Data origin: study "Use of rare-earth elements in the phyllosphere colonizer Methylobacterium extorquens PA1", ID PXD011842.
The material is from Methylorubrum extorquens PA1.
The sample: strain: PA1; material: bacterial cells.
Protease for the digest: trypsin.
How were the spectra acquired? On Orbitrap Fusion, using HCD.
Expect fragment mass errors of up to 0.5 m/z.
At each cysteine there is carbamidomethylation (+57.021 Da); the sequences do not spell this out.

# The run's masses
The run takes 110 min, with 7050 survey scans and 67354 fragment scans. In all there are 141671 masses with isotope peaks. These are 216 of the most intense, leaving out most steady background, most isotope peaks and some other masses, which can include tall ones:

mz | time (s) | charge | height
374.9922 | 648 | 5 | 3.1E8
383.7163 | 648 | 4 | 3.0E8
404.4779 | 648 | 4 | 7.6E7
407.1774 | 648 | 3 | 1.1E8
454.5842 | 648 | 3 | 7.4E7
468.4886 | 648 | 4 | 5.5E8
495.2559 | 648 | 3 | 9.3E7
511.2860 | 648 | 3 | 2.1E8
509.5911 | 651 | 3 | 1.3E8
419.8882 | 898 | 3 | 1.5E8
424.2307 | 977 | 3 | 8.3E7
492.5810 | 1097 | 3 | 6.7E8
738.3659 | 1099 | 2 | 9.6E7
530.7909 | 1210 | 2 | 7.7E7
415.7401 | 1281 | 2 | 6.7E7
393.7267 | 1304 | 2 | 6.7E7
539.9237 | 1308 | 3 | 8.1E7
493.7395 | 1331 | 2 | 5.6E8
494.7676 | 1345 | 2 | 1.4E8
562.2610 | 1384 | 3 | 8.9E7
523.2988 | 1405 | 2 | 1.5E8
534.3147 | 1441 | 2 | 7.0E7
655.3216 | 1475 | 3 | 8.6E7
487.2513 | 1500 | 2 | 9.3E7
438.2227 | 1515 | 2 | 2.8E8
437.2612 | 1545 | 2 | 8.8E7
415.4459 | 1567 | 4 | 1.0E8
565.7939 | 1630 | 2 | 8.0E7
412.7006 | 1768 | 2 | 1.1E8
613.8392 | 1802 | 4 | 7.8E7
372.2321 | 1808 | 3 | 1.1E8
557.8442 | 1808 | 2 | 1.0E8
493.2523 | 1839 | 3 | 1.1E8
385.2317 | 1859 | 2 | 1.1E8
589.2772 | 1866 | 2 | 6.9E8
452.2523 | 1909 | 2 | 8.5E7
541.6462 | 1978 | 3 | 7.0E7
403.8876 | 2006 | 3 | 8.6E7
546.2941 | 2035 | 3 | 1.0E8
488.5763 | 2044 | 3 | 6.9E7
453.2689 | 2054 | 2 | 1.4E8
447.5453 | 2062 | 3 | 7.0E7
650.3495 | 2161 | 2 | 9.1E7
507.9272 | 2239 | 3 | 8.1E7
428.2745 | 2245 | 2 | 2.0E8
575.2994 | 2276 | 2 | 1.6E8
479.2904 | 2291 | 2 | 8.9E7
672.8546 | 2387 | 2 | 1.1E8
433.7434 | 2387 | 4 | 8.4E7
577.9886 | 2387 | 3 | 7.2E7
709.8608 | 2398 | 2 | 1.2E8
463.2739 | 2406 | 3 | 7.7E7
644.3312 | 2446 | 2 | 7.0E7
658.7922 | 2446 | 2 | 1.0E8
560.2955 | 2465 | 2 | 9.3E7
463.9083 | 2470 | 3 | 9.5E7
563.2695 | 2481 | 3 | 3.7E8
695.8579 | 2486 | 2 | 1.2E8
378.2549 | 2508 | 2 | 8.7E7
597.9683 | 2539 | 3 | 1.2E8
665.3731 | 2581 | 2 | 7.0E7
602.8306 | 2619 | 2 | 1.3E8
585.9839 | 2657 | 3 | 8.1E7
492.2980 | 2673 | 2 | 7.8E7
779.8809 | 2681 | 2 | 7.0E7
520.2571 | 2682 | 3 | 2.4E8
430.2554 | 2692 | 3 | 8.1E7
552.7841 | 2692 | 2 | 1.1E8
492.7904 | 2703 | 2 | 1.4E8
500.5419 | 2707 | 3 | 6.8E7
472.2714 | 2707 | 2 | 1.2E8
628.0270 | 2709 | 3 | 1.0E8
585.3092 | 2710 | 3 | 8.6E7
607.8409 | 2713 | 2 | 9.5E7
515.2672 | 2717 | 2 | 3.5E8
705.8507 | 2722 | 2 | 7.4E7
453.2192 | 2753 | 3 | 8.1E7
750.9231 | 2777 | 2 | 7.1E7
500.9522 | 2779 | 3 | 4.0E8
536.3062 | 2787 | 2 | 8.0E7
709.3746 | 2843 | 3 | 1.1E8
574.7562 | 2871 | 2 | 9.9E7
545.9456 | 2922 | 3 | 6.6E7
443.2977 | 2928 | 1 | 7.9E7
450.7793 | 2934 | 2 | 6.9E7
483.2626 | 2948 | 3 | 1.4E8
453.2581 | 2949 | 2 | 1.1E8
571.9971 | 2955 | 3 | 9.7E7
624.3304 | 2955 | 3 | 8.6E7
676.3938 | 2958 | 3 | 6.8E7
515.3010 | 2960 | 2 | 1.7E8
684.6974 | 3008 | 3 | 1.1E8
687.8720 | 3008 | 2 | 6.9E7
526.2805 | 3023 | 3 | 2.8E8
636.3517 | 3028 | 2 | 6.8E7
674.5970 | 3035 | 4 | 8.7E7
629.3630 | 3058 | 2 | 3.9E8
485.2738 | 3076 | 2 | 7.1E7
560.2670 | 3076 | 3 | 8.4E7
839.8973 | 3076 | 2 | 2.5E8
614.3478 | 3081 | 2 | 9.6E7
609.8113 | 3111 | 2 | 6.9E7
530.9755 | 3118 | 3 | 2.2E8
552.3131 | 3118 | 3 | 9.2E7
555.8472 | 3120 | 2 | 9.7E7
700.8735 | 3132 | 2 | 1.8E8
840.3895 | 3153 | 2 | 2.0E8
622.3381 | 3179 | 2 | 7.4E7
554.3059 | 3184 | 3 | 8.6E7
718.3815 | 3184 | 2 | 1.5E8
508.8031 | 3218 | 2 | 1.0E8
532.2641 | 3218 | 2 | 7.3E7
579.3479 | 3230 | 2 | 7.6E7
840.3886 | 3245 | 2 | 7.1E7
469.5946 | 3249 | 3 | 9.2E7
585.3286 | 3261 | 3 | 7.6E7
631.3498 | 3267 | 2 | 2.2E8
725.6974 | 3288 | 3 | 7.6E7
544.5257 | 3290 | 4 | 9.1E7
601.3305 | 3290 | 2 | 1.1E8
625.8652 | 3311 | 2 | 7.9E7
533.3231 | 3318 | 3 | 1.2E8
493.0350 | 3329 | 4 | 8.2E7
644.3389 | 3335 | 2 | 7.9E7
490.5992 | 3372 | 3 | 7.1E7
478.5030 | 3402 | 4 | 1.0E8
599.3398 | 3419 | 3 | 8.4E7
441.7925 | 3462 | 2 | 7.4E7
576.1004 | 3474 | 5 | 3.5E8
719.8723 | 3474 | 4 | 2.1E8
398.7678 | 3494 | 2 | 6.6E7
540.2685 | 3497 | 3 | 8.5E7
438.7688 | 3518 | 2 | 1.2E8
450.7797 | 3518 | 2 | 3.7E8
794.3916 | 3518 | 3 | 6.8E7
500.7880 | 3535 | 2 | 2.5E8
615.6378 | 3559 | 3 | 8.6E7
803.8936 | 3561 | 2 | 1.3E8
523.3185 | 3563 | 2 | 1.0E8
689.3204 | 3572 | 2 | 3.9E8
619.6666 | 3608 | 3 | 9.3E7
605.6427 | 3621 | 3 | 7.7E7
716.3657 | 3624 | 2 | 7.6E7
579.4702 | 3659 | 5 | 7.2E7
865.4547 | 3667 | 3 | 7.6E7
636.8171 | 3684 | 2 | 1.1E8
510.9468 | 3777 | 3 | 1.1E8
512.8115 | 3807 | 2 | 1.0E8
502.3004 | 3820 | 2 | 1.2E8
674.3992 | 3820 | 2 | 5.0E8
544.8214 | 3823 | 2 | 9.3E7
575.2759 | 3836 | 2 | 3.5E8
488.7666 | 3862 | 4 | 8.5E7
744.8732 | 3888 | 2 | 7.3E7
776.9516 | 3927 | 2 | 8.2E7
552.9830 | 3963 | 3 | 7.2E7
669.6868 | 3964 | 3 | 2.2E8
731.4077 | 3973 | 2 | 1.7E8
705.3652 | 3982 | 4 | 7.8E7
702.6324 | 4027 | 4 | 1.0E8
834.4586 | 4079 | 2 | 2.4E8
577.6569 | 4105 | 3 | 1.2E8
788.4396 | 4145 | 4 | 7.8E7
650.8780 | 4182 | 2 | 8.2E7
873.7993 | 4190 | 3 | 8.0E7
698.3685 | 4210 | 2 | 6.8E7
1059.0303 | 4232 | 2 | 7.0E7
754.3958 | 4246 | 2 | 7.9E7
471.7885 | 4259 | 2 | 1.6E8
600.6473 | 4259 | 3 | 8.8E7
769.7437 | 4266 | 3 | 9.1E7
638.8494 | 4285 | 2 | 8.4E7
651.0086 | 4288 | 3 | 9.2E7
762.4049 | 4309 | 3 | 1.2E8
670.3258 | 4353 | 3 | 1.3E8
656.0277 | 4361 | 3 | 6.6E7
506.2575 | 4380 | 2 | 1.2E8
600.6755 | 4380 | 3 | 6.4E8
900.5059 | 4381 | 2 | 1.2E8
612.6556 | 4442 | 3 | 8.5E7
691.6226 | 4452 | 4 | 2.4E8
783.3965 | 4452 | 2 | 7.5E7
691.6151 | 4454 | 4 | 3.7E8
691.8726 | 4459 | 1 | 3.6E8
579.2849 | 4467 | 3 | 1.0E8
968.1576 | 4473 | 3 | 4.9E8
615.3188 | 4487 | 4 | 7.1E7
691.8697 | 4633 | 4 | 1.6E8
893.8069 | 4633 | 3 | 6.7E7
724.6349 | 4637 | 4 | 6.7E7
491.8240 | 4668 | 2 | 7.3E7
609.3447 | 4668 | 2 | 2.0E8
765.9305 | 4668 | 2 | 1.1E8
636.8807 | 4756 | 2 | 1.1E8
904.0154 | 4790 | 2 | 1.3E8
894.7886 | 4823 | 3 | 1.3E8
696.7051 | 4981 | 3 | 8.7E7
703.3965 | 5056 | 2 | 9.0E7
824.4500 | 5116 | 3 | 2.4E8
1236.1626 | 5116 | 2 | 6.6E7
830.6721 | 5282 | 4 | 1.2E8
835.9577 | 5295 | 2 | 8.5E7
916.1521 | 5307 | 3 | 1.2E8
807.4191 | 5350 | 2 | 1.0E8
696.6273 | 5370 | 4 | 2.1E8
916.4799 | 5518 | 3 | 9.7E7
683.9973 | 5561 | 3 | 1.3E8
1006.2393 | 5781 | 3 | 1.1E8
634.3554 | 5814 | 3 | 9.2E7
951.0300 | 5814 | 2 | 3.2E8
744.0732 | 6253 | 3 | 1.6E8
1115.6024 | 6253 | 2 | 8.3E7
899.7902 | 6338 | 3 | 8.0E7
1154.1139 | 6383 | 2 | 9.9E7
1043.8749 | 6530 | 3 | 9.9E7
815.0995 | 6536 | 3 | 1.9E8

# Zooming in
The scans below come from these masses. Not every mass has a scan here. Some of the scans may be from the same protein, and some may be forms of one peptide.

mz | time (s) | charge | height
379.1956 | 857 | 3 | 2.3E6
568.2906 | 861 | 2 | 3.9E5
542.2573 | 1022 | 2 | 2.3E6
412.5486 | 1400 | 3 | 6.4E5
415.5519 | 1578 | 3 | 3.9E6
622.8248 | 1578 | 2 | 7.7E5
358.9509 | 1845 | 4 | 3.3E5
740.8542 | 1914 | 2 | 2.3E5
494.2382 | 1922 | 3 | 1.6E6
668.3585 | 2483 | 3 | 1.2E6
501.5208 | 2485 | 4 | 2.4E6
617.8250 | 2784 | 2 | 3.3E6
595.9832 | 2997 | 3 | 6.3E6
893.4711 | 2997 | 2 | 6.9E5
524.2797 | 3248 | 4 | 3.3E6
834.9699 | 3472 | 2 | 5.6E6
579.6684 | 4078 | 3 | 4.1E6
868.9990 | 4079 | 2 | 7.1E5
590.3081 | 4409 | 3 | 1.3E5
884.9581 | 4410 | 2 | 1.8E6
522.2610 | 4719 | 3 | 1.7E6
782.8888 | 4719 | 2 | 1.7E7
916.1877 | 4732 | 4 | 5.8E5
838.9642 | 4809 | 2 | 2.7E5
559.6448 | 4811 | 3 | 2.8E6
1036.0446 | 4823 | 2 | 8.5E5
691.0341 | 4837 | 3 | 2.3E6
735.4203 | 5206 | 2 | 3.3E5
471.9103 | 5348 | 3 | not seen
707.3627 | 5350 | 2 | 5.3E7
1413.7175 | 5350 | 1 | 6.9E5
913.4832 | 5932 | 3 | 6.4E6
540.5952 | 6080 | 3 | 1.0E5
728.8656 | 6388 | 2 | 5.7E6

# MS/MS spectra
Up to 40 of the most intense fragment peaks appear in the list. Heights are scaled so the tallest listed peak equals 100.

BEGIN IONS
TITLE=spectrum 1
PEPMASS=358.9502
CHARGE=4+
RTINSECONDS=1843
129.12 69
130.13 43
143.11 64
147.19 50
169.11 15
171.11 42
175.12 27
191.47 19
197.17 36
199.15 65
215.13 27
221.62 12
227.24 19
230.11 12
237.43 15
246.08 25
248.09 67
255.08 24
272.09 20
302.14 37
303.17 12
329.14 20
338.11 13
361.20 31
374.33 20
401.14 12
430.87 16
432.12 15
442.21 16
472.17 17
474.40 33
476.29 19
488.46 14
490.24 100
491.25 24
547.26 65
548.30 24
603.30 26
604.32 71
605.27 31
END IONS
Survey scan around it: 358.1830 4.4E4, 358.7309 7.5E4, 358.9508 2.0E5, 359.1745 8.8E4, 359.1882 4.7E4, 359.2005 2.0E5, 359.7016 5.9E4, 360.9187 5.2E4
Annotated peaks:
129.12 y1-H2O
147.19 y1
246.08 y2
329.14 y3-H2O
374.33 y6^2
401.14 b7^2
430.87 y7^2
476.29 y4
488.46 y8^2
Top candidate: MKVVDLDRETVK
Match confidence: secure
Other contenders: none
From: Rhodanese domain protein, putative sulfur transferase (BK022_01260, A0A1S1PAF2, Methylorubrum extorquens)

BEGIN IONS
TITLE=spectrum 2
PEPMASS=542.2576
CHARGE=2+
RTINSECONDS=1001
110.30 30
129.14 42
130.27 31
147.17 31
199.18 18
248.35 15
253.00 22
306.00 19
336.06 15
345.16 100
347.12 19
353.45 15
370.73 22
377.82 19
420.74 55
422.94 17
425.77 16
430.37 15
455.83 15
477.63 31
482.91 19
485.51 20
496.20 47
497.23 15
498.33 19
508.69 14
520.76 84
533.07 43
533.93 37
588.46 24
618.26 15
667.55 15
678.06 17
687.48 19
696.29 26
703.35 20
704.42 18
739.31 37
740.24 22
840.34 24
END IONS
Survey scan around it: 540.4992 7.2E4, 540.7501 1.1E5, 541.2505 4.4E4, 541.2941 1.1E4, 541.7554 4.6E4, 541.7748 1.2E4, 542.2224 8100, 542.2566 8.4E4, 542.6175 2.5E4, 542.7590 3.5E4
Annotated peaks:
129.14 y1-H2O
147.17 y1
345.16 y3
420.74 y7^2
477.63 y8^2
496.20 b4
497.23 b4 13C
533.07 precursor-H2O^2
703.35 y6
739.31 b6
740.24 b6 13C
840.34 y7
Top candidate: (+43.01)-SLHDQDPTK
Match confidence: favoured
Other contenders: none
From: Aspartyl/glutamyl-tRNA(Asn/Gln) amidotransferase subunit B (gatB, A9VWZ8, Methylorubrum extorquens), if the peptide is right

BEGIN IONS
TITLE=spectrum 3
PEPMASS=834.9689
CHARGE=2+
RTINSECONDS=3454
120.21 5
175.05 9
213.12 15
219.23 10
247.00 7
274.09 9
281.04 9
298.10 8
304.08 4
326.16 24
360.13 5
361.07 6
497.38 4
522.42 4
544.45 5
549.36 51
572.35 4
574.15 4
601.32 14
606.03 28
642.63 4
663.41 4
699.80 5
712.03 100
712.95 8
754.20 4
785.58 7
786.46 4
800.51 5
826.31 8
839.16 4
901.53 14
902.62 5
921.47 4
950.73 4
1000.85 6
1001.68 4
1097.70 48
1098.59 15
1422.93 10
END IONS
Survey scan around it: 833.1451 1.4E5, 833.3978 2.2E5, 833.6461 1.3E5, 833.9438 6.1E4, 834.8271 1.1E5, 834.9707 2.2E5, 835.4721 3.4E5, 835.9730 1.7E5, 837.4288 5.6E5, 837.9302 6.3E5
Annotated peaks:
120.21 imm F
175.05 y1
219.23 a2
247.00 b2
274.09 y2
326.16 b3-H2O
544.45 a5
549.36 y10^2
572.35 b5
601.32 y5
606.03 y11^2
663.41 y12^2
712.03 y13^2
785.58 y14^2
800.51 y7
901.53 y8
902.62 y8 13C
1000.85 y9
1001.68 y9 13C
1097.70 y10
1098.59 y10 13C
1422.93 y13
Top candidate: VFPDLPVTAKPTEVR
Match confidence: secure
Other contenders: none
From: Large ribosomal subunit protein uL16 (rplP, A9W4Q8, Methylorubrum extorquens)

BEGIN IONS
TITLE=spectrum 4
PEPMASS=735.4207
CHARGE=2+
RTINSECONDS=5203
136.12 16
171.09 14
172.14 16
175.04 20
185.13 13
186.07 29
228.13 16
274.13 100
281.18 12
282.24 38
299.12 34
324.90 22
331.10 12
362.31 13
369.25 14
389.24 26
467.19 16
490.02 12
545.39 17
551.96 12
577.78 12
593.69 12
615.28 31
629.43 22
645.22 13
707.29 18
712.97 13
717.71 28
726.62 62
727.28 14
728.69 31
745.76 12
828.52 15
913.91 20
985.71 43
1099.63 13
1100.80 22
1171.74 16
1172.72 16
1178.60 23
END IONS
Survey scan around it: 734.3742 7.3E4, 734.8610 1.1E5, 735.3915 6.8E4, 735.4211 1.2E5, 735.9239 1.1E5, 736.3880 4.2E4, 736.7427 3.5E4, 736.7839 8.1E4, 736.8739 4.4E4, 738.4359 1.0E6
Annotated peaks:
175.04 y1
186.07 b2
274.13 y2
281.18 b3-H2O
282.24 b3-NH3
299.12 b3
389.24 y3
467.19 b5-H2O
615.28 y5
629.43 b7
726.62 precursor-H2O^2
728.69 y6
985.71 y9
1100.80 y10
1171.74 y11
1178.60 b12-H2O
Top candidate: QGLADGSLLLIDVR
Match confidence: secure
Other contenders: none
From: Rhodanese domain protein, putative sulfur transferase (BK022_01260, A0A1S1PAF2, Methylorubrum extorquens)

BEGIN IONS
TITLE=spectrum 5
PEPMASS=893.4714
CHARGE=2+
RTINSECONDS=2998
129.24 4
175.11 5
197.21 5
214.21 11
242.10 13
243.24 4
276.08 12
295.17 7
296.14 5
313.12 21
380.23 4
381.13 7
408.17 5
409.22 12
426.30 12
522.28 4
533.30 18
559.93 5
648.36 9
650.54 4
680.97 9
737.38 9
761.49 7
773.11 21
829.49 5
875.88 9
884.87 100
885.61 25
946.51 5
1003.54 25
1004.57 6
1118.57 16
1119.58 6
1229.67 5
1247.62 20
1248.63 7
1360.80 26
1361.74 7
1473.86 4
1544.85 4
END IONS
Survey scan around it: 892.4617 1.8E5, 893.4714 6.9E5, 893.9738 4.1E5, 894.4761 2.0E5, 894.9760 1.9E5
Annotated peaks:
175.11 y1
214.21 a2
242.10 b2
276.08 y2
295.17 b3-H2O
313.12 b3
408.17 b4-H2O
409.22 b4-NH3
426.30 b4
522.28 b5-NH3
533.30 y4
559.93 y10^2
648.36 y5
650.54 b6-H2O
680.97 y12^2
737.38 y13^2
761.49 y6
773.11 y14^2
829.49 y15^2
884.87 precursor-H2O^2
946.51 y8
1003.54 y9
1004.57 y9 13C
1118.57 y10
1119.58 y10 13C
1229.67 y11-H2O
1247.62 y11
1248.63 y11 13C
1360.80 y12
1361.74 y12 13C
1473.86 y13
1544.85 y14
Top candidate: QIAILEDGGKIDQETR
Match confidence: secure
Other contenders: none
From: Aspartyl/glutamyl-tRNA(Asn/Gln) amidotransferase subunit B (gatB, A9VWZ8, Methylorubrum extorquens)

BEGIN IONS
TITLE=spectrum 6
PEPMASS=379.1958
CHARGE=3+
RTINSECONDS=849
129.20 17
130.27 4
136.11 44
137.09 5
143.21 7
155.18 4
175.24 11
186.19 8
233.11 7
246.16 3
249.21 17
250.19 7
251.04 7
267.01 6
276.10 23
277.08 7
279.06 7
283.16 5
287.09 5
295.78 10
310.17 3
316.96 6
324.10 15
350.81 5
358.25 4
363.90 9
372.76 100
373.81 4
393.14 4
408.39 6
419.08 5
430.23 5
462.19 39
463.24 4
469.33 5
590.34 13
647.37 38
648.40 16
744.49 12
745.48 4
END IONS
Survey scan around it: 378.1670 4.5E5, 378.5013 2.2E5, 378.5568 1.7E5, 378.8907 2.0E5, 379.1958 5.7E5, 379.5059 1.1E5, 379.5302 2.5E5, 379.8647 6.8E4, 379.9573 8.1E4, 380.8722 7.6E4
Annotated peaks:
136.11 imm Y
175.24 y1
249.21 a2 or y7^3
276.10 y2
295.78 y5^2
324.10 y6^2
363.90 y7-H2O^2
372.76 y7^2
430.23 y8^2
462.19 y4
463.24 y4 13C
590.34 y5
647.37 y6
648.40 y6 13C
744.49 y7
745.48 y7 13C
Top candidate: LYDPGKGETR
Match confidence: secure
Other contenders: none
From: Aspartyl/glutamyl-tRNA(Asn/Gln) amidotransferase subunit B (gatB, A9VWZ8, Methylorubrum extorquens)

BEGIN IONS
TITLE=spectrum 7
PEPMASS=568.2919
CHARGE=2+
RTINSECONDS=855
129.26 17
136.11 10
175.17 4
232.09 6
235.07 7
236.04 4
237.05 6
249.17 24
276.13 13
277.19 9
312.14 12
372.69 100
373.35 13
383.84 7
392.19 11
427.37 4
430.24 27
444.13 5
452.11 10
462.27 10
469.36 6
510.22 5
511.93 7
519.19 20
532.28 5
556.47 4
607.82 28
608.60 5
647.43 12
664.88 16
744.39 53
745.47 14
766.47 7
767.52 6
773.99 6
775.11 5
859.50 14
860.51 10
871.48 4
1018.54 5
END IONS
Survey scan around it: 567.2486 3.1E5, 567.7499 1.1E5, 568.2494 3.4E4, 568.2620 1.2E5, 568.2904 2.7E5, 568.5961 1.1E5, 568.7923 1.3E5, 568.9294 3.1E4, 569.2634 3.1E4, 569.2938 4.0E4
The same neutral mass as scan 6, at another charge and at about the same time. Recurring here: scan 6's y1, y2, y4, y6, y7, y7^2 and y8^2.
Annotated peaks:
136.11 imm Y
175.17 y1
249.17 a2
276.13 y2
277.19 b2
372.69 y7^2
392.19 b3
430.24 y8^2
462.27 y4
511.93 y9^2
647.43 y6
744.39 y7
745.47 y7 13C
859.50 y8
Top candidate: LYDPGKGETR
Match confidence: secure
Other contenders: none
From: Aspartyl/glutamyl-tRNA(Asn/Gln) amidotransferase subunit B (gatB, A9VWZ8, Methylorubrum extorquens)

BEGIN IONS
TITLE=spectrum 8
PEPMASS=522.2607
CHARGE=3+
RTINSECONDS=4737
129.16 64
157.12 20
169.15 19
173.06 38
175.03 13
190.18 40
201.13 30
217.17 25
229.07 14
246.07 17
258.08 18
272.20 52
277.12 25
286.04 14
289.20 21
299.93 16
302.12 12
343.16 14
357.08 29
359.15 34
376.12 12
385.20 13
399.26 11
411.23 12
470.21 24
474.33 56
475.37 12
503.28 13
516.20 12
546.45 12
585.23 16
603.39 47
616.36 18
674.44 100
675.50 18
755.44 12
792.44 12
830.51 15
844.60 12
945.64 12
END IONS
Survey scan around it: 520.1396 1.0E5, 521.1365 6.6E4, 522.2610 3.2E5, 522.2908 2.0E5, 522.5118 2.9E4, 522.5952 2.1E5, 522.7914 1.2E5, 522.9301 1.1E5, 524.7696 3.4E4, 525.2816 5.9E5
Annotated peaks:
157.12 y1-H2O
217.17 a2
246.07 y2
359.15 y3
474.33 y4
475.37 y4 13C
503.28 b4-H2O
546.45 b10^2
603.39 y5
674.44 y6
675.50 y6 13C
755.44 y7-H2O
792.44 b7
830.51 y8
945.64 y9
Top candidate: IMFEVDGVAEDIAR
Match confidence: secure
Other contenders: none
From: Large ribosomal subunit protein uL16 (rplP, A9W4Q8, Methylorubrum extorquens)

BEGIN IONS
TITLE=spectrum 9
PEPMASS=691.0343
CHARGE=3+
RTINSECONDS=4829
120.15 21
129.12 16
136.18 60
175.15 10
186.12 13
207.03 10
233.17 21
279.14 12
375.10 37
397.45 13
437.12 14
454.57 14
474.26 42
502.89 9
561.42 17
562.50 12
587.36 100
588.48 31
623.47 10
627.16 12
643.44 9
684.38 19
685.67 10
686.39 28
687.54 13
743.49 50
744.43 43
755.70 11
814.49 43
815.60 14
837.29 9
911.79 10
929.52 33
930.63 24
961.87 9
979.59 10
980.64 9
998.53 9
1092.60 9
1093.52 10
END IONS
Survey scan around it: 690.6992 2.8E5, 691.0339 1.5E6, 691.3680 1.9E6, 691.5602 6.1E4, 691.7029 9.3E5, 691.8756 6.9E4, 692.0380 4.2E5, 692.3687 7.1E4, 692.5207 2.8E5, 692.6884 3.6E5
Annotated peaks:
120.15 imm F
136.18 imm Y
175.15 y1
233.17 a2
375.10 y3
474.26 y4
587.36 y5
588.48 y5 13C
686.39 y6
687.54 y6 13C
743.49 y7
814.49 y8
815.60 y8 13C
929.52 y9
930.63 y9 13C
979.59 b9
1092.60 y10
Top candidate: FIKDFGLSAYDAGVLVAER
Match confidence: secure
Other contenders: none
From: Aspartyl/glutamyl-tRNA(Asn/Gln) amidotransferase subunit B (gatB, A9VWZ8, Methylorubrum extorquens)

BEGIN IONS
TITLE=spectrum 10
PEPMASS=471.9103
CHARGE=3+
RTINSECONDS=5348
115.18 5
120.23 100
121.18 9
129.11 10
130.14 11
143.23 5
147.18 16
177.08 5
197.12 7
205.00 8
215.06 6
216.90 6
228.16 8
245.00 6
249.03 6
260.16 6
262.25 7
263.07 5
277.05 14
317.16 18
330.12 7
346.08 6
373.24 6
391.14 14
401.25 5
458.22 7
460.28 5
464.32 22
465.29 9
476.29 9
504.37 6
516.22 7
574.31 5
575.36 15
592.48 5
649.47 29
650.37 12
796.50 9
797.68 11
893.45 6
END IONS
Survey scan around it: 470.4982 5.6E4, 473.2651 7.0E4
Annotated peaks:
115.18 b2
120.23 imm F
129.11 y1-H2O
130.14 y1-NH3
147.18 y1
260.16 y2
262.25 b3
317.16 y3
373.24 b4-H2O
391.14 b4
464.32 y4
465.29 y4 13C
504.37 b5
574.31 y5-H2O
575.36 y5-NH3
592.48 y5
649.47 y6
796.50 y7
Top candidate: GGFELNFGQFGLK
Match confidence: secure
Other contenders: none
From: Large ribosomal subunit protein uL16 (rplP, A9W4Q8, Methylorubrum extorquens)

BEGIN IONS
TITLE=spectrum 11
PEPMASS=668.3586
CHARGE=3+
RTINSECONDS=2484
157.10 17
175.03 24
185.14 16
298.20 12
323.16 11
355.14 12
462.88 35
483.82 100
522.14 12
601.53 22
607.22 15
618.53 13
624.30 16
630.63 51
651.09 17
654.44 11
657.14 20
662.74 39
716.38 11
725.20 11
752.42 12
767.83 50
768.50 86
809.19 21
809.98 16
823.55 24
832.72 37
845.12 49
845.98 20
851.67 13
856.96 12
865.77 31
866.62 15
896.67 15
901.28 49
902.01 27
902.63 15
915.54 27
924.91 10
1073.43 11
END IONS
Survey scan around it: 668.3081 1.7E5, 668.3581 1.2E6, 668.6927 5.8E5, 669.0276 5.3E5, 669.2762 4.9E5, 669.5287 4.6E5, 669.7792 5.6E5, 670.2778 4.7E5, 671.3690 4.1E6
Annotated peaks:
157.10 a2 or y1-H2O
175.03 y1
185.14 b2
298.20 b3
462.88 b9^2
483.82 y13^3
522.14 y14^3
607.22 y17^3
618.53 y11^2
662.74 precursor-H2O^3
725.20 y13^2
768.50 b8
865.77 b17^2
Top candidate: ALIAADGRRPVFSCASGVR
Match confidence: probable
Other contenders: none
From: Rhodanese domain protein, putative sulfur transferase (BK022_01260, A0A1S1PAF2, Methylorubrum extorquens)

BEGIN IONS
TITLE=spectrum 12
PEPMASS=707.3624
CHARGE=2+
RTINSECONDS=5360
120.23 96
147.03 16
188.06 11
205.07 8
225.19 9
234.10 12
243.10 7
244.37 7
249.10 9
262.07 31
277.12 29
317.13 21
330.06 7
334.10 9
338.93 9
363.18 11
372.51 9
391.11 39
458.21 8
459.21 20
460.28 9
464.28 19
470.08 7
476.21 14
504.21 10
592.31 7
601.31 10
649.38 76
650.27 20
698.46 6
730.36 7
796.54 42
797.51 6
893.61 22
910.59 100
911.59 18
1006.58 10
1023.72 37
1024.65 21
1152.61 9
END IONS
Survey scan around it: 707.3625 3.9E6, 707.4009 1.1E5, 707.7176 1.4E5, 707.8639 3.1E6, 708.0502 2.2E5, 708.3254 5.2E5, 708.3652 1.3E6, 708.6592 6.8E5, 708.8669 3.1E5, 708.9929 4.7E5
Same neutral mass as scan 10, in a different charge state and at about the same time. The peaks in common include scan 10's b4, b5, y1, y3, y4, y5, y6 and y7.
Annotated peaks:
120.23 imm F
147.03 y1
234.10 a3
243.10 y2-NH3
262.07 b3
317.13 y3
363.18 a4
391.11 b4
464.28 y4
476.21 a5
504.21 b5
592.31 y5
601.31 b6-NH3
649.38 y6
650.27 y6 13C
698.46 precursor-H2O^2
796.54 y7
797.51 y7 13C
910.59 y8
911.59 y8 13C
1006.58 y9-NH3
1023.72 y9
1024.65 y9 13C
1152.61 y10
Top candidate: GGFELNFGQFGLK
Match confidence: secure
Other contenders: none
From: Large ribosomal subunit protein uL16 (rplP, A9W4Q8, Methylorubrum extorquens)

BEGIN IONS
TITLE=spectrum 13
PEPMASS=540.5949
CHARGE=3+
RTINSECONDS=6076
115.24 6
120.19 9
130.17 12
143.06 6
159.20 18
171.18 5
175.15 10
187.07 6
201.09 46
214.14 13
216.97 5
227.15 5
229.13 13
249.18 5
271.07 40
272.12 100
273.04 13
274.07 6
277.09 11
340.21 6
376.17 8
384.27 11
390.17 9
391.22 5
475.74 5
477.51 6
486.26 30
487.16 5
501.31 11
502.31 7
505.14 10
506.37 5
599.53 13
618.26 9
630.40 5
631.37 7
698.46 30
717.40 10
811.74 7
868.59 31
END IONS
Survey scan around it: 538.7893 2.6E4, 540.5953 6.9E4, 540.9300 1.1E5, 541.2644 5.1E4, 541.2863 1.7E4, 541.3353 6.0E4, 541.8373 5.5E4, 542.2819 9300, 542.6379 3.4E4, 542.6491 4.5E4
Annotated peaks:
120.19 imm F
159.20 imm W
175.15 y1
201.09 a2
229.13 b2
272.12 y2
376.17 b3
501.31 y5
505.14 b4
618.26 b5
630.40 y6
717.40 b6 or y7
Top candidate: DLFEIVWSEGGDPR
Match confidence: secure
Other contenders: none
From: Aspartyl/glutamyl-tRNA(Asn/Gln) amidotransferase subunit B (gatB, A9VWZ8, Methylorubrum extorquens)

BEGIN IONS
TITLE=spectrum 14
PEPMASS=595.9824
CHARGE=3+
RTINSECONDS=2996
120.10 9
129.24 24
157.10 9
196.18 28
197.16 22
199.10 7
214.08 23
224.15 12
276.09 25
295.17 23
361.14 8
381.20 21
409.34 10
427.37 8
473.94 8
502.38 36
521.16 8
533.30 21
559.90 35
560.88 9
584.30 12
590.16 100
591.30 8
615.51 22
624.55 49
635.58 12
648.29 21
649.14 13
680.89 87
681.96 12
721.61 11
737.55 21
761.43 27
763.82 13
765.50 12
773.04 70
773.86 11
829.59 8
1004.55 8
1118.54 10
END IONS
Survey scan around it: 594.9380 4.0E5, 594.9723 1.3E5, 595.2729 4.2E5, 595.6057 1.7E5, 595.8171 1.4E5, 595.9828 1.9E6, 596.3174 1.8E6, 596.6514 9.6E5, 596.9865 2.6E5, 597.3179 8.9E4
The same neutral mass as scan 5, in a different charge state and at about the same time. Recurring here: scan 5's y5, y6, y10, y10^2, y12^2, y13^2, y14^2 and y15^2.
Annotated peaks:
157.10 y1-H2O or b3^2
214.08 a2
224.15 b2-H2O
276.09 y2
295.17 b3-H2O
381.20 y6^2
409.34 b4-NH3
473.94 y8^2
502.38 y9^2
533.30 y4
559.90 y10^2
590.16 precursor-H2O^3
615.51 y11-H2O^2
624.55 y11^2
648.29 y5
680.89 y12^2
737.55 y13^2
761.43 y6
765.50 b7-H2O
773.04 y14^2
829.59 y15^2
1118.54 y10
Top candidate: QIAILEDGGKIDQETR
Match confidence: secure
Other contenders: none
From: Aspartyl/glutamyl-tRNA(Asn/Gln) amidotransferase subunit B (gatB, A9VWZ8, Methylorubrum extorquens)

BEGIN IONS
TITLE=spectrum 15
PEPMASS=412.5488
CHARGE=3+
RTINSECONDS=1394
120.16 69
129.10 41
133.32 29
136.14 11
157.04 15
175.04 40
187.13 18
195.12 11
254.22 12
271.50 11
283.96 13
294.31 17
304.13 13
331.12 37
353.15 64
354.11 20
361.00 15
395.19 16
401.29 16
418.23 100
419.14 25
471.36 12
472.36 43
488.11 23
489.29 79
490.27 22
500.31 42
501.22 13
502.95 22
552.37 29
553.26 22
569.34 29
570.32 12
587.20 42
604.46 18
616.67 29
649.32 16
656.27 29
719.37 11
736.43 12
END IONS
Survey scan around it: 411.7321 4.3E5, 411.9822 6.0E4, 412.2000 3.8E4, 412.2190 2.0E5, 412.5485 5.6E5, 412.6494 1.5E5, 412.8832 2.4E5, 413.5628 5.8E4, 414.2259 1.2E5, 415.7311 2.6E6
Annotated peaks:
120.16 imm F
129.10 a1
157.04 y1-H2O
175.04 y1
254.22 b2
294.31 b5^2
331.12 y3
353.15 b3
354.11 b3 13C
418.23 y4
419.14 y4 13C
489.29 y5
490.27 y5 13C
500.31 b4
501.22 b4 13C
587.20 b5
649.32 y6
736.43 y7
Top candidate: RPVFSCASGVR
Match confidence: secure
Other contenders: none
From: Rhodanese domain protein, putative sulfur transferase (BK022_01260, A0A1S1PAF2, Methylorubrum extorquens)

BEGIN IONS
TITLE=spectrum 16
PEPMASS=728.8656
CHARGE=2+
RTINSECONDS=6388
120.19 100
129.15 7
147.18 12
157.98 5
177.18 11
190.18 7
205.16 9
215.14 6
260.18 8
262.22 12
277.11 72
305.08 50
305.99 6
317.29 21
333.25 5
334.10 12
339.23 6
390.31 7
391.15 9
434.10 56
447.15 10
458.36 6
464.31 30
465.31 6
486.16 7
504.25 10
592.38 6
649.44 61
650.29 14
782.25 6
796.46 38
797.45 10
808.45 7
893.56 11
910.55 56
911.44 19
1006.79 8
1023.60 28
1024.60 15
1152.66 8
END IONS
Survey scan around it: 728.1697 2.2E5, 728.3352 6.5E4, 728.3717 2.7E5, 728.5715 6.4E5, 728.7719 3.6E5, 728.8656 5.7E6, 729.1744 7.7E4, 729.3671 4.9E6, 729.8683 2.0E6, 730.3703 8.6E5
Against scan 12, this peptide measures about 43.01 Da heavier. Recurring here: that scan's y3, y4, y5, y6, y7, y8, y9 and y10. Shifted by that mass: that scan's b3 to 305.08, b4 to 434.10.
Annotated peaks:
120.19 imm F
129.15 y1-H2O
147.18 y1
157.98 b2
260.18 y2
277.11 a3
305.08 b3
317.29 y3
434.10 b4
464.31 y4
465.31 y4 13C
592.38 y5
649.44 y6
650.29 y6 13C
796.46 y7
797.45 y7 13C
808.45 b7
893.56 y8-NH3
910.55 y8
911.44 y8 13C
1023.60 y9
1024.60 y9 13C
1152.66 y10
Top candidate: (+43.01)-GGFELNFGQFGLK
Match confidence: probable
Other contenders: none
From: Large ribosomal subunit protein uL16 (rplP, A9W4Q8, Methylorubrum extorquens)

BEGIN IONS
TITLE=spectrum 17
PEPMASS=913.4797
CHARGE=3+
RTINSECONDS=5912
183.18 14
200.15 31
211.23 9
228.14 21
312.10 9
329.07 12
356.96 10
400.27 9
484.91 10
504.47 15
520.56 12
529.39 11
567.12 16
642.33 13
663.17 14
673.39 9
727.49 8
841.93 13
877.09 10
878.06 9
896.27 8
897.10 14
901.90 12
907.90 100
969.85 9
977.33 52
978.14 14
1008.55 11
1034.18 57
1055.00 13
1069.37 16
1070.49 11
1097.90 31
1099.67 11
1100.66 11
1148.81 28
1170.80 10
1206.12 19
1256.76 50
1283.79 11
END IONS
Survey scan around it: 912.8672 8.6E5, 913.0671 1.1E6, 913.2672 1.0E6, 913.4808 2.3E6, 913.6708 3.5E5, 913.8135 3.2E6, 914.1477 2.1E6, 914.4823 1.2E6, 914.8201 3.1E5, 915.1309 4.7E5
Annotated peaks:
200.15 a2 or y2-H2O
211.23 b2-NH3
228.14 b2
312.10 b3-NH3
329.07 b3
529.39 b11^2
642.33 y12^2
673.39 b7
841.93 y16^2
877.09 y17^2
907.90 precursor-H2O^3
977.33 y19^2
1069.37 y21^2
1097.90 y22^2
1099.67 y10
1170.80 y11
1206.12 y24^2
1283.79 y12
Top candidate: QVTDTGAIEAAVDAIIAANPDKVEQAK
Match confidence: probable
Other contenders: none
From: Aspartyl/glutamyl-tRNA(Asn/Gln) amidotransferase subunit B (gatB, A9VWZ8, Methylorubrum extorquens)

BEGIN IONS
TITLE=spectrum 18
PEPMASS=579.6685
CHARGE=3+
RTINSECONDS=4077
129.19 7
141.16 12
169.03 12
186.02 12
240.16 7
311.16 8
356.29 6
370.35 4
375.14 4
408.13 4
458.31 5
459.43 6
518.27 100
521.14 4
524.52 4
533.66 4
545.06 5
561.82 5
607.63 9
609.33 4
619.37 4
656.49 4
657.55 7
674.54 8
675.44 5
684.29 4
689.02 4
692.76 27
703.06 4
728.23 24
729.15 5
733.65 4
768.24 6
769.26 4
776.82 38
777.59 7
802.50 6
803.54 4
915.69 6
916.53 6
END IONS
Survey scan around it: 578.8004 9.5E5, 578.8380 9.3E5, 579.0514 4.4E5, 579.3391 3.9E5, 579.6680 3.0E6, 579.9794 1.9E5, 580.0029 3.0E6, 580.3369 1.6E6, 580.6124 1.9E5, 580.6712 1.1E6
Annotated peaks:
169.03 b2-NH3
186.02 b2
458.31 y8^2
518.27 y15^3
607.63 y11^2
656.49 y6-H2O
674.54 y6
692.76 y13^2
728.23 y14^2
776.82 y15^2
802.50 y7
803.54 y7 13C
915.69 y8
Top candidate: ANPAAVNALLKDKLGIE
Match confidence: secure
Other contenders: none
From: Aspartyl/glutamyl-tRNA(Asn/Gln) amidotransferase subunit B (gatB, A9VWZ8, Methylorubrum extorquens)

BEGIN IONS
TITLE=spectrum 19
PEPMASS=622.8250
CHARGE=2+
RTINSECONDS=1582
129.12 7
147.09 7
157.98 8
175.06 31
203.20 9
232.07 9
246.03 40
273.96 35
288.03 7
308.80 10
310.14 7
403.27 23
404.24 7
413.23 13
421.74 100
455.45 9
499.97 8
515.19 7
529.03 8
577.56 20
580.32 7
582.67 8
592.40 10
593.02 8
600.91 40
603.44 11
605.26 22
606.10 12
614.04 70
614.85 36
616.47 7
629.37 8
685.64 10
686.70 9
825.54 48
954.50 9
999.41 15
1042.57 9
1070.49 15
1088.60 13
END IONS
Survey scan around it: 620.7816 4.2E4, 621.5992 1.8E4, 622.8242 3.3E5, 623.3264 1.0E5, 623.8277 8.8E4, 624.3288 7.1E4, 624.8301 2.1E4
Annotated peaks:
157.98 y1-NH3
175.06 y1
246.03 a2 or y2
273.96 b2
308.80 y5^2
403.27 b3
404.24 b3 13C
421.74 y7^2
614.04 precursor-H2O^2
616.47 y5
954.50 y8-NH3
999.41 b8
1070.49 b9
Top candidate: CLEPERITAR
Match confidence: secure
Other contenders: none
From: Large ribosomal subunit protein uL16 (rplP, A9W4Q8, Methylorubrum extorquens)

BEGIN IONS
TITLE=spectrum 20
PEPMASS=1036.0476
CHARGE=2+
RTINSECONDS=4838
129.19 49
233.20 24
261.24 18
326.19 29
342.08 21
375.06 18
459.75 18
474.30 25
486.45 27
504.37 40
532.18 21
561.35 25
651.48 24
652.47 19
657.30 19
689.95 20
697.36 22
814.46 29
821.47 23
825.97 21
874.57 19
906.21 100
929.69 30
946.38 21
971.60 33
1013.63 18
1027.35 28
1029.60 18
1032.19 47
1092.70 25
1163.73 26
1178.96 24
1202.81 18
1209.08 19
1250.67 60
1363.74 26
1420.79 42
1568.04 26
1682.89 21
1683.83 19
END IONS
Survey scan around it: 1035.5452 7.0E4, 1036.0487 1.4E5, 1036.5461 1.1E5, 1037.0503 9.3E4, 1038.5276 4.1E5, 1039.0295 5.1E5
Same neutral mass as scan 9, at another charge and at about the same time. The peaks in common include that scan's y3, y4, y8, y9 and y10.
Annotated peaks:
233.20 a2
261.24 b2
375.06 y3
474.30 y4
486.45 b4-H2O
504.37 b4
651.48 b5
814.46 y8
821.47 b7
906.21 y17^2
929.69 y9
1027.35 precursor-H2O^2
1092.70 y10
1163.73 y11
1250.67 y12
1363.74 y13
1420.79 y14
1568.04 y15
1682.89 y16
1683.83 y16 13C
Top candidate: FIKDFGLSAYDAGVLVAER
Match confidence: secure
Other contenders: none
From: Aspartyl/glutamyl-tRNA(Asn/Gln) amidotransferase subunit B (gatB, A9VWZ8, Methylorubrum extorquens)

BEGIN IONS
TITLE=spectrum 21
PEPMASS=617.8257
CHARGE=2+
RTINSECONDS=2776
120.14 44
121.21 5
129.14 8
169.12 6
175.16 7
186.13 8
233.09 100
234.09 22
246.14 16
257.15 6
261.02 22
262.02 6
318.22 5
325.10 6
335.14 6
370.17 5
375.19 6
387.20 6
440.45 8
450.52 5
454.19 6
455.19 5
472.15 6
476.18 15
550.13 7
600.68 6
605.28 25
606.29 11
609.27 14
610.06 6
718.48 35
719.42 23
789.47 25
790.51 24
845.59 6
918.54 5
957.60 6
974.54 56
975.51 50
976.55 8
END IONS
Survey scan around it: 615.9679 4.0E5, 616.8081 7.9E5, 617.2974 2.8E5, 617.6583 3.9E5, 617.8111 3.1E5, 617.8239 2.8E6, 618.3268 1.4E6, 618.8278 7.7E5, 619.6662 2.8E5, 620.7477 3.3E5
Annotated peaks:
175.16 y1
233.09 a2
246.14 y2
261.02 b2
318.22 b3
375.19 y3
476.18 y4
605.28 y5
606.29 y5 13C
718.48 y6
789.47 y7
957.60 y9-NH3
974.54 y9
Top candidate: FIGQAIETEAR
Match confidence: secure
Other contenders: none
From: Aspartyl/glutamyl-tRNA(Asn/Gln) amidotransferase subunit B (gatB, A9VWZ8, Methylorubrum extorquens)

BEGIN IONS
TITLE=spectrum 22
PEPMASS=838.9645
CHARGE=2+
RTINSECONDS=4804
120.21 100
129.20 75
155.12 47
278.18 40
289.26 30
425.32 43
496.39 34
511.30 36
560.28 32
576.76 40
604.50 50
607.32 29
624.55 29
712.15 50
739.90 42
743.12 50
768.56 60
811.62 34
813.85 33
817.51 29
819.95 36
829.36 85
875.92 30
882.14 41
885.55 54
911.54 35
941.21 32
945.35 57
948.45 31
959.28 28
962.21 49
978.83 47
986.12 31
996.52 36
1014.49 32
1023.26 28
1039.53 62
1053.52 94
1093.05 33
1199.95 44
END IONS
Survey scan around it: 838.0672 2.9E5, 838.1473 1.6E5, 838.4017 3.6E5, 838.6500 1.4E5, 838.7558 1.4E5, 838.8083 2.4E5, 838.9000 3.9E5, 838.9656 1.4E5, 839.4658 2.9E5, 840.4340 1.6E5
Annotated peaks:
120.21 imm F
129.20 y1-H2O
278.18 y2
511.30 b5
607.32 b6-NH3
624.55 b6
996.52 y8
1014.49 b9
1053.52 y9
Top candidate: AKPTLLGWFVGQTMK
Match confidence: probable
Other contenders: none
From: Aspartyl/glutamyl-tRNA(Asn/Gln) amidotransferase subunit B (gatB, A9VWZ8, Methylorubrum extorquens)

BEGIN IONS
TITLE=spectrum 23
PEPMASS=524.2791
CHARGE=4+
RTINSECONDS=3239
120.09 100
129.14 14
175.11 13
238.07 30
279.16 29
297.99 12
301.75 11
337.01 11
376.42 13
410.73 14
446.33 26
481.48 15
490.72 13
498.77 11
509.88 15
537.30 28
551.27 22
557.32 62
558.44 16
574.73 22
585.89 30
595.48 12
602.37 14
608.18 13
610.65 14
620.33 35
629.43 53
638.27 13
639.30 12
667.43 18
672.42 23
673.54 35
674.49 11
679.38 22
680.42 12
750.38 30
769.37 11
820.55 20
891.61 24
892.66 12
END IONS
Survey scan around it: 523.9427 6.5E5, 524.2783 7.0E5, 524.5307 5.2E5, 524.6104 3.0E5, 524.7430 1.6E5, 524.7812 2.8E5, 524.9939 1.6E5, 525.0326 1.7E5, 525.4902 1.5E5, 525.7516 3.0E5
Annotated peaks:
120.09 imm F
129.14 y1-H2O
337.01 y6^2
446.33 b9^2
481.48 b5
509.88 y14^3
551.27 b11^2 or b6-NH3
557.32 y5
558.44 y5 13C
585.89 b12-H2O^2
602.37 y11^2
629.43 b13-H2O^2
638.27 b13^2
667.43 b7
672.42 y6
769.37 b15^2
891.61 b9
892.66 b9 13C
Top candidate: GRIPGSVSHPLSSFDPEALK
Match confidence: probable
Other contenders: none
From: Rhodanese domain protein, putative sulfur transferase (BK022_01260, A0A1S1PAF2, Methylorubrum extorquens)

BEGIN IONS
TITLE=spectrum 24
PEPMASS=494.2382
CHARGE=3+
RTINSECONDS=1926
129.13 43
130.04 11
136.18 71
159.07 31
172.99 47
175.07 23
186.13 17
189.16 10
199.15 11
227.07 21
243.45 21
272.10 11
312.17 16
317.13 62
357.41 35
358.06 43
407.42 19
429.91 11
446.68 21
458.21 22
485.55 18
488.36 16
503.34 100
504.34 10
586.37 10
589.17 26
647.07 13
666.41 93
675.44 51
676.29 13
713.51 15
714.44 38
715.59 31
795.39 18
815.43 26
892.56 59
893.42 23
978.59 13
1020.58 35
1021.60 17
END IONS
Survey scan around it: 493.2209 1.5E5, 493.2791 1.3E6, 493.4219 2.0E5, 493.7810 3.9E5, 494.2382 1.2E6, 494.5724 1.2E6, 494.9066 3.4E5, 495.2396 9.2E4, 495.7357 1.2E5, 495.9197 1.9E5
Annotated peaks:
136.18 imm Y
159.07 imm W
175.07 y1
189.16 b2
317.13 y3
446.68 y7^2
488.36 precursor-H2O^3
503.34 y4
504.34 y4 13C
589.17 b7
647.07 y12^2
666.41 y5
675.44 y13^2
795.39 y6
815.43 b9
892.56 y7
893.42 y7 13C
978.59 b10
1020.58 y9
1021.60 y9 13C
Top candidate: MGSGKGAPEYWAAR
Match confidence: secure
Other contenders: none
From: Large ribosomal subunit protein uL16 (rplP, A9W4Q8, Methylorubrum extorquens)

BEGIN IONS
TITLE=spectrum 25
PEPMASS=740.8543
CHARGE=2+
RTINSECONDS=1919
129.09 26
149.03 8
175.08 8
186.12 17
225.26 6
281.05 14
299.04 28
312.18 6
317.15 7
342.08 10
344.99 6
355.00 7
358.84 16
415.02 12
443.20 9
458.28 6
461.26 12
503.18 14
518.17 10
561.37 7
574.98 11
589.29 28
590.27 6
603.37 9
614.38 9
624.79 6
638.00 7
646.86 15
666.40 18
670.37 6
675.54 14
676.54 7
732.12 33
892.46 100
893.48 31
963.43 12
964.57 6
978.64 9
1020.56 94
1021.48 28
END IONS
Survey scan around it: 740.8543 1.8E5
Same neutral mass as scan 24, at another charge and at about the same time. The peaks in common include scan 24's y1, y3, y4, y5, y7, y9, y12^2 and y13^2.
Annotated peaks:
175.08 y1
317.15 y3
443.20 b5-H2O
461.26 b5
503.18 y4
518.17 b6
561.37 a7
574.98 y10^2
589.29 b7
590.27 b7 13C
603.37 y11^2
638.00 y12-H2O^2
646.86 y12^2
666.40 y5
675.54 y13^2
732.12 precursor-H2O^2
892.46 y7
893.48 y7 13C
963.43 y8
964.57 y8 13C
1020.56 y9
1021.48 y9 13C
Top candidate: MGSGKGAPEYWAAR
Match confidence: secure
Other contenders: none
From: Large ribosomal subunit protein uL16 (rplP, A9W4Q8, Methylorubrum extorquens)

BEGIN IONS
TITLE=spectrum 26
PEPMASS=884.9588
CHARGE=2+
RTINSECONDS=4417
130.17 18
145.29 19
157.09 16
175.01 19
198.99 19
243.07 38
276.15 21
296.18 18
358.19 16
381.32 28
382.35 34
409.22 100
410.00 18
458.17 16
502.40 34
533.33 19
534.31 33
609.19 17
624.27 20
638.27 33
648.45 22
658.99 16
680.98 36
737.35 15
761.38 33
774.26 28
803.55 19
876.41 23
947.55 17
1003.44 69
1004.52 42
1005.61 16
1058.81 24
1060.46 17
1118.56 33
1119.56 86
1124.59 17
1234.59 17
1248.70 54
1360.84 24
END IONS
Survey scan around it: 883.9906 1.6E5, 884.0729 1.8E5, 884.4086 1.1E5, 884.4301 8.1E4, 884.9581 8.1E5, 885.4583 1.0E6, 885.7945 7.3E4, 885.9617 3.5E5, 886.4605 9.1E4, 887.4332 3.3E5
Against scan 14, the neutral mass is about 17.02 Da lighter. The peaks in common include scan 14's y4, y5, y6, y9^2, y10, y11^2, y12^2 and y13^2.
Annotated peaks:
157.09 y1-H2O
175.01 y1
276.15 y2
296.18 b3
381.32 a4
409.22 b4
502.40 y9^2
533.33 y4
624.27 y11^2
648.45 y5
680.98 y12^2
737.35 y13^2
761.38 y6
1003.44 y9
1004.52 y9 13C
1118.56 y10
1360.84 y12
Top candidate: (-17.03)-QIAILEDGGKIDQETR
Match confidence: secure
Other contenders: none
From: Aspartyl/glutamyl-tRNA(Asn/Gln) amidotransferase subunit B (gatB, A9VWZ8, Methylorubrum extorquens)

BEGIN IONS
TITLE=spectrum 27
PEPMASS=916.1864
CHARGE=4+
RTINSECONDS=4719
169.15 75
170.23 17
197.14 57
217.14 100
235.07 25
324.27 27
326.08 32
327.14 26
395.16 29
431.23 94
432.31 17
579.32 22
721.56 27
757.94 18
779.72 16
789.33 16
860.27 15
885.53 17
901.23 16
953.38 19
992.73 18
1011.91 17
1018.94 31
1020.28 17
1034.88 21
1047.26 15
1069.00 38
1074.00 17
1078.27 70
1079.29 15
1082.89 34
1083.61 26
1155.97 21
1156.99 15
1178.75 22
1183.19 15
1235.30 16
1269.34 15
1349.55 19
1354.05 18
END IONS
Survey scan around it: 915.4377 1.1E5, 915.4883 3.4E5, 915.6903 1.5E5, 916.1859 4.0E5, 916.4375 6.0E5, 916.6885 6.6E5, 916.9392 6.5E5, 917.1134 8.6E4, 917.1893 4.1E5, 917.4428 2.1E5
Annotated peaks:
169.15 b2-H2O
235.07 y2
324.27 b3
326.08 b7^2
395.16 b4
431.23 y4
432.31 y4 13C
579.32 b6
1018.94 b20^2
1034.88 b30^3
1047.26 b21^2
1074.00 b22-NH3^2 or b22-H2O^2
1078.27 b31^3
1082.89 b22^2
1155.97 b23^2
1349.55 b14
Top candidate: SVHAIAAAQQSGLDVSEHYAGAFKDWYAAGEPVES
Match confidence: probable
Other contenders: none
From: Rhodanese domain protein, putative sulfur transferase (BK022_01260, A0A1S1PAF2, Methylorubrum extorquens)

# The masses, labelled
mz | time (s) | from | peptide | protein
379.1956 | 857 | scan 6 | LYDPGKGETR | gatB
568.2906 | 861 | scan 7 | LYDPGKGETR | gatB
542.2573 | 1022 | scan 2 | (+43.01)-SLHDQDPTK (uncertain) | gatB, if the peptide is right
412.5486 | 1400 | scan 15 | RPVFSCASGVR | Rhodanese domain protein, putative sulfur transferase (A0A1S1PAF2)
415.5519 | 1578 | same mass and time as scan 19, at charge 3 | CLEPERITAR | rplP
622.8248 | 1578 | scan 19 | CLEPERITAR | rplP
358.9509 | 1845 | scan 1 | MKVVDLDRETVK | Rhodanese domain protein, putative sulfur transferase (A0A1S1PAF2)
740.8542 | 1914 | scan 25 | MGSGKGAPEYWAAR | rplP
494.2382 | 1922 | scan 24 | MGSGKGAPEYWAAR | rplP
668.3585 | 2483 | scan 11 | ALIAADGRRPVFSCASGVR | Rhodanese domain protein, putative sulfur transferase (A0A1S1PAF2)
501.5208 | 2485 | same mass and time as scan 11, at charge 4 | ALIAADGRRPVFSCASGVR | Rhodanese domain protein, putative sulfur transferase (A0A1S1PAF2)
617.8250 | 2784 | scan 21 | FIGQAIETEAR | gatB
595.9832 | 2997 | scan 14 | QIAILEDGGKIDQETR | gatB
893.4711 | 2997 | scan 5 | QIAILEDGGKIDQETR | gatB
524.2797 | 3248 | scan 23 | GRIPGSVSHPLSSFDPEALK | Rhodanese domain protein, putative sulfur transferase (A0A1S1PAF2)
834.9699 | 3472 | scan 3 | VFPDLPVTAKPTEVR | rplP
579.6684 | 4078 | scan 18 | ANPAAVNALLKDKLGIE | gatB
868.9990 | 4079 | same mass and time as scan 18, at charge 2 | ANPAAVNALLKDKLGIE | gatB
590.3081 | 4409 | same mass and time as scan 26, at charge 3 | (-17.03)-QIAILEDGGKIDQETR | gatB
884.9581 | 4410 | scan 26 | (-17.03)-QIAILEDGGKIDQETR | gatB
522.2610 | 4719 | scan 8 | IMFEVDGVAEDIAR | rplP
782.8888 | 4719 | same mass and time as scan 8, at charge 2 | IMFEVDGVAEDIAR | rplP
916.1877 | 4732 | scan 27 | SVHAIAAAQQSGLDVSEHYAGAFKDWYAAGEPVES | Rhodanese domain protein, putative sulfur transferase (A0A1S1PAF2)
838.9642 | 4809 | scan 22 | AKPTLLGWFVGQTMK | gatB
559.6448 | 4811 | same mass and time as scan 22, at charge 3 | AKPTLLGWFVGQTMK | gatB
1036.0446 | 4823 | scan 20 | FIKDFGLSAYDAGVLVAER | gatB
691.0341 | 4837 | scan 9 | FIKDFGLSAYDAGVLVAER | gatB
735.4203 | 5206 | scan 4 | QGLADGSLLLIDVR | Rhodanese domain protein, putative sulfur transferase (A0A1S1PAF2)
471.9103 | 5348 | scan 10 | GGFELNFGQFGLK | rplP
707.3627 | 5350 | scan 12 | GGFELNFGQFGLK | rplP
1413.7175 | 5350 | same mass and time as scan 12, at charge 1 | GGFELNFGQFGLK | rplP
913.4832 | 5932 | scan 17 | QVTDTGAIEAAVDAIIAANPDKVEQAK | gatB
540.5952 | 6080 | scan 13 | DLFEIVWSEGGDPR | gatB
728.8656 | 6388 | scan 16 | (+43.01)-GGFELNFGQFGLK | rplP

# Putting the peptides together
- Scans 1, 4, 11, 15, 23 and 27: 6 peptides of Rhodanese domain protein, putative sulfur transferase (BK022_01260, A0A1S1PAF2, Methylorubrum extorquens). These scans cover residues 1-26 and 34-107 of its 107 residues.
- Scans 3, 8, 10, 12, 16, 19, 24 and 25: 5 peptides of Large ribosomal subunit protein uL16 (rplP, A9W4Q8, Methylorubrum extorquens). These scans cover residues 23-45, 68-96 and 102-115 of its 137 residues.
- Scans 5, 6, 7, 9, 13, 14, 17, 18, 20, 21, 22 and 26: 8 peptides of Aspartyl/glutamyl-tRNA(Asn/Gln) amidotransferase subunit B (gatB, A9VWZ8, Methylorubrum extorquens). These scans cover residues 236-246, 248-273, 320-338, 404-417, 427-468 and 474-490 of its 490 residues. Scan 2 may belong here too.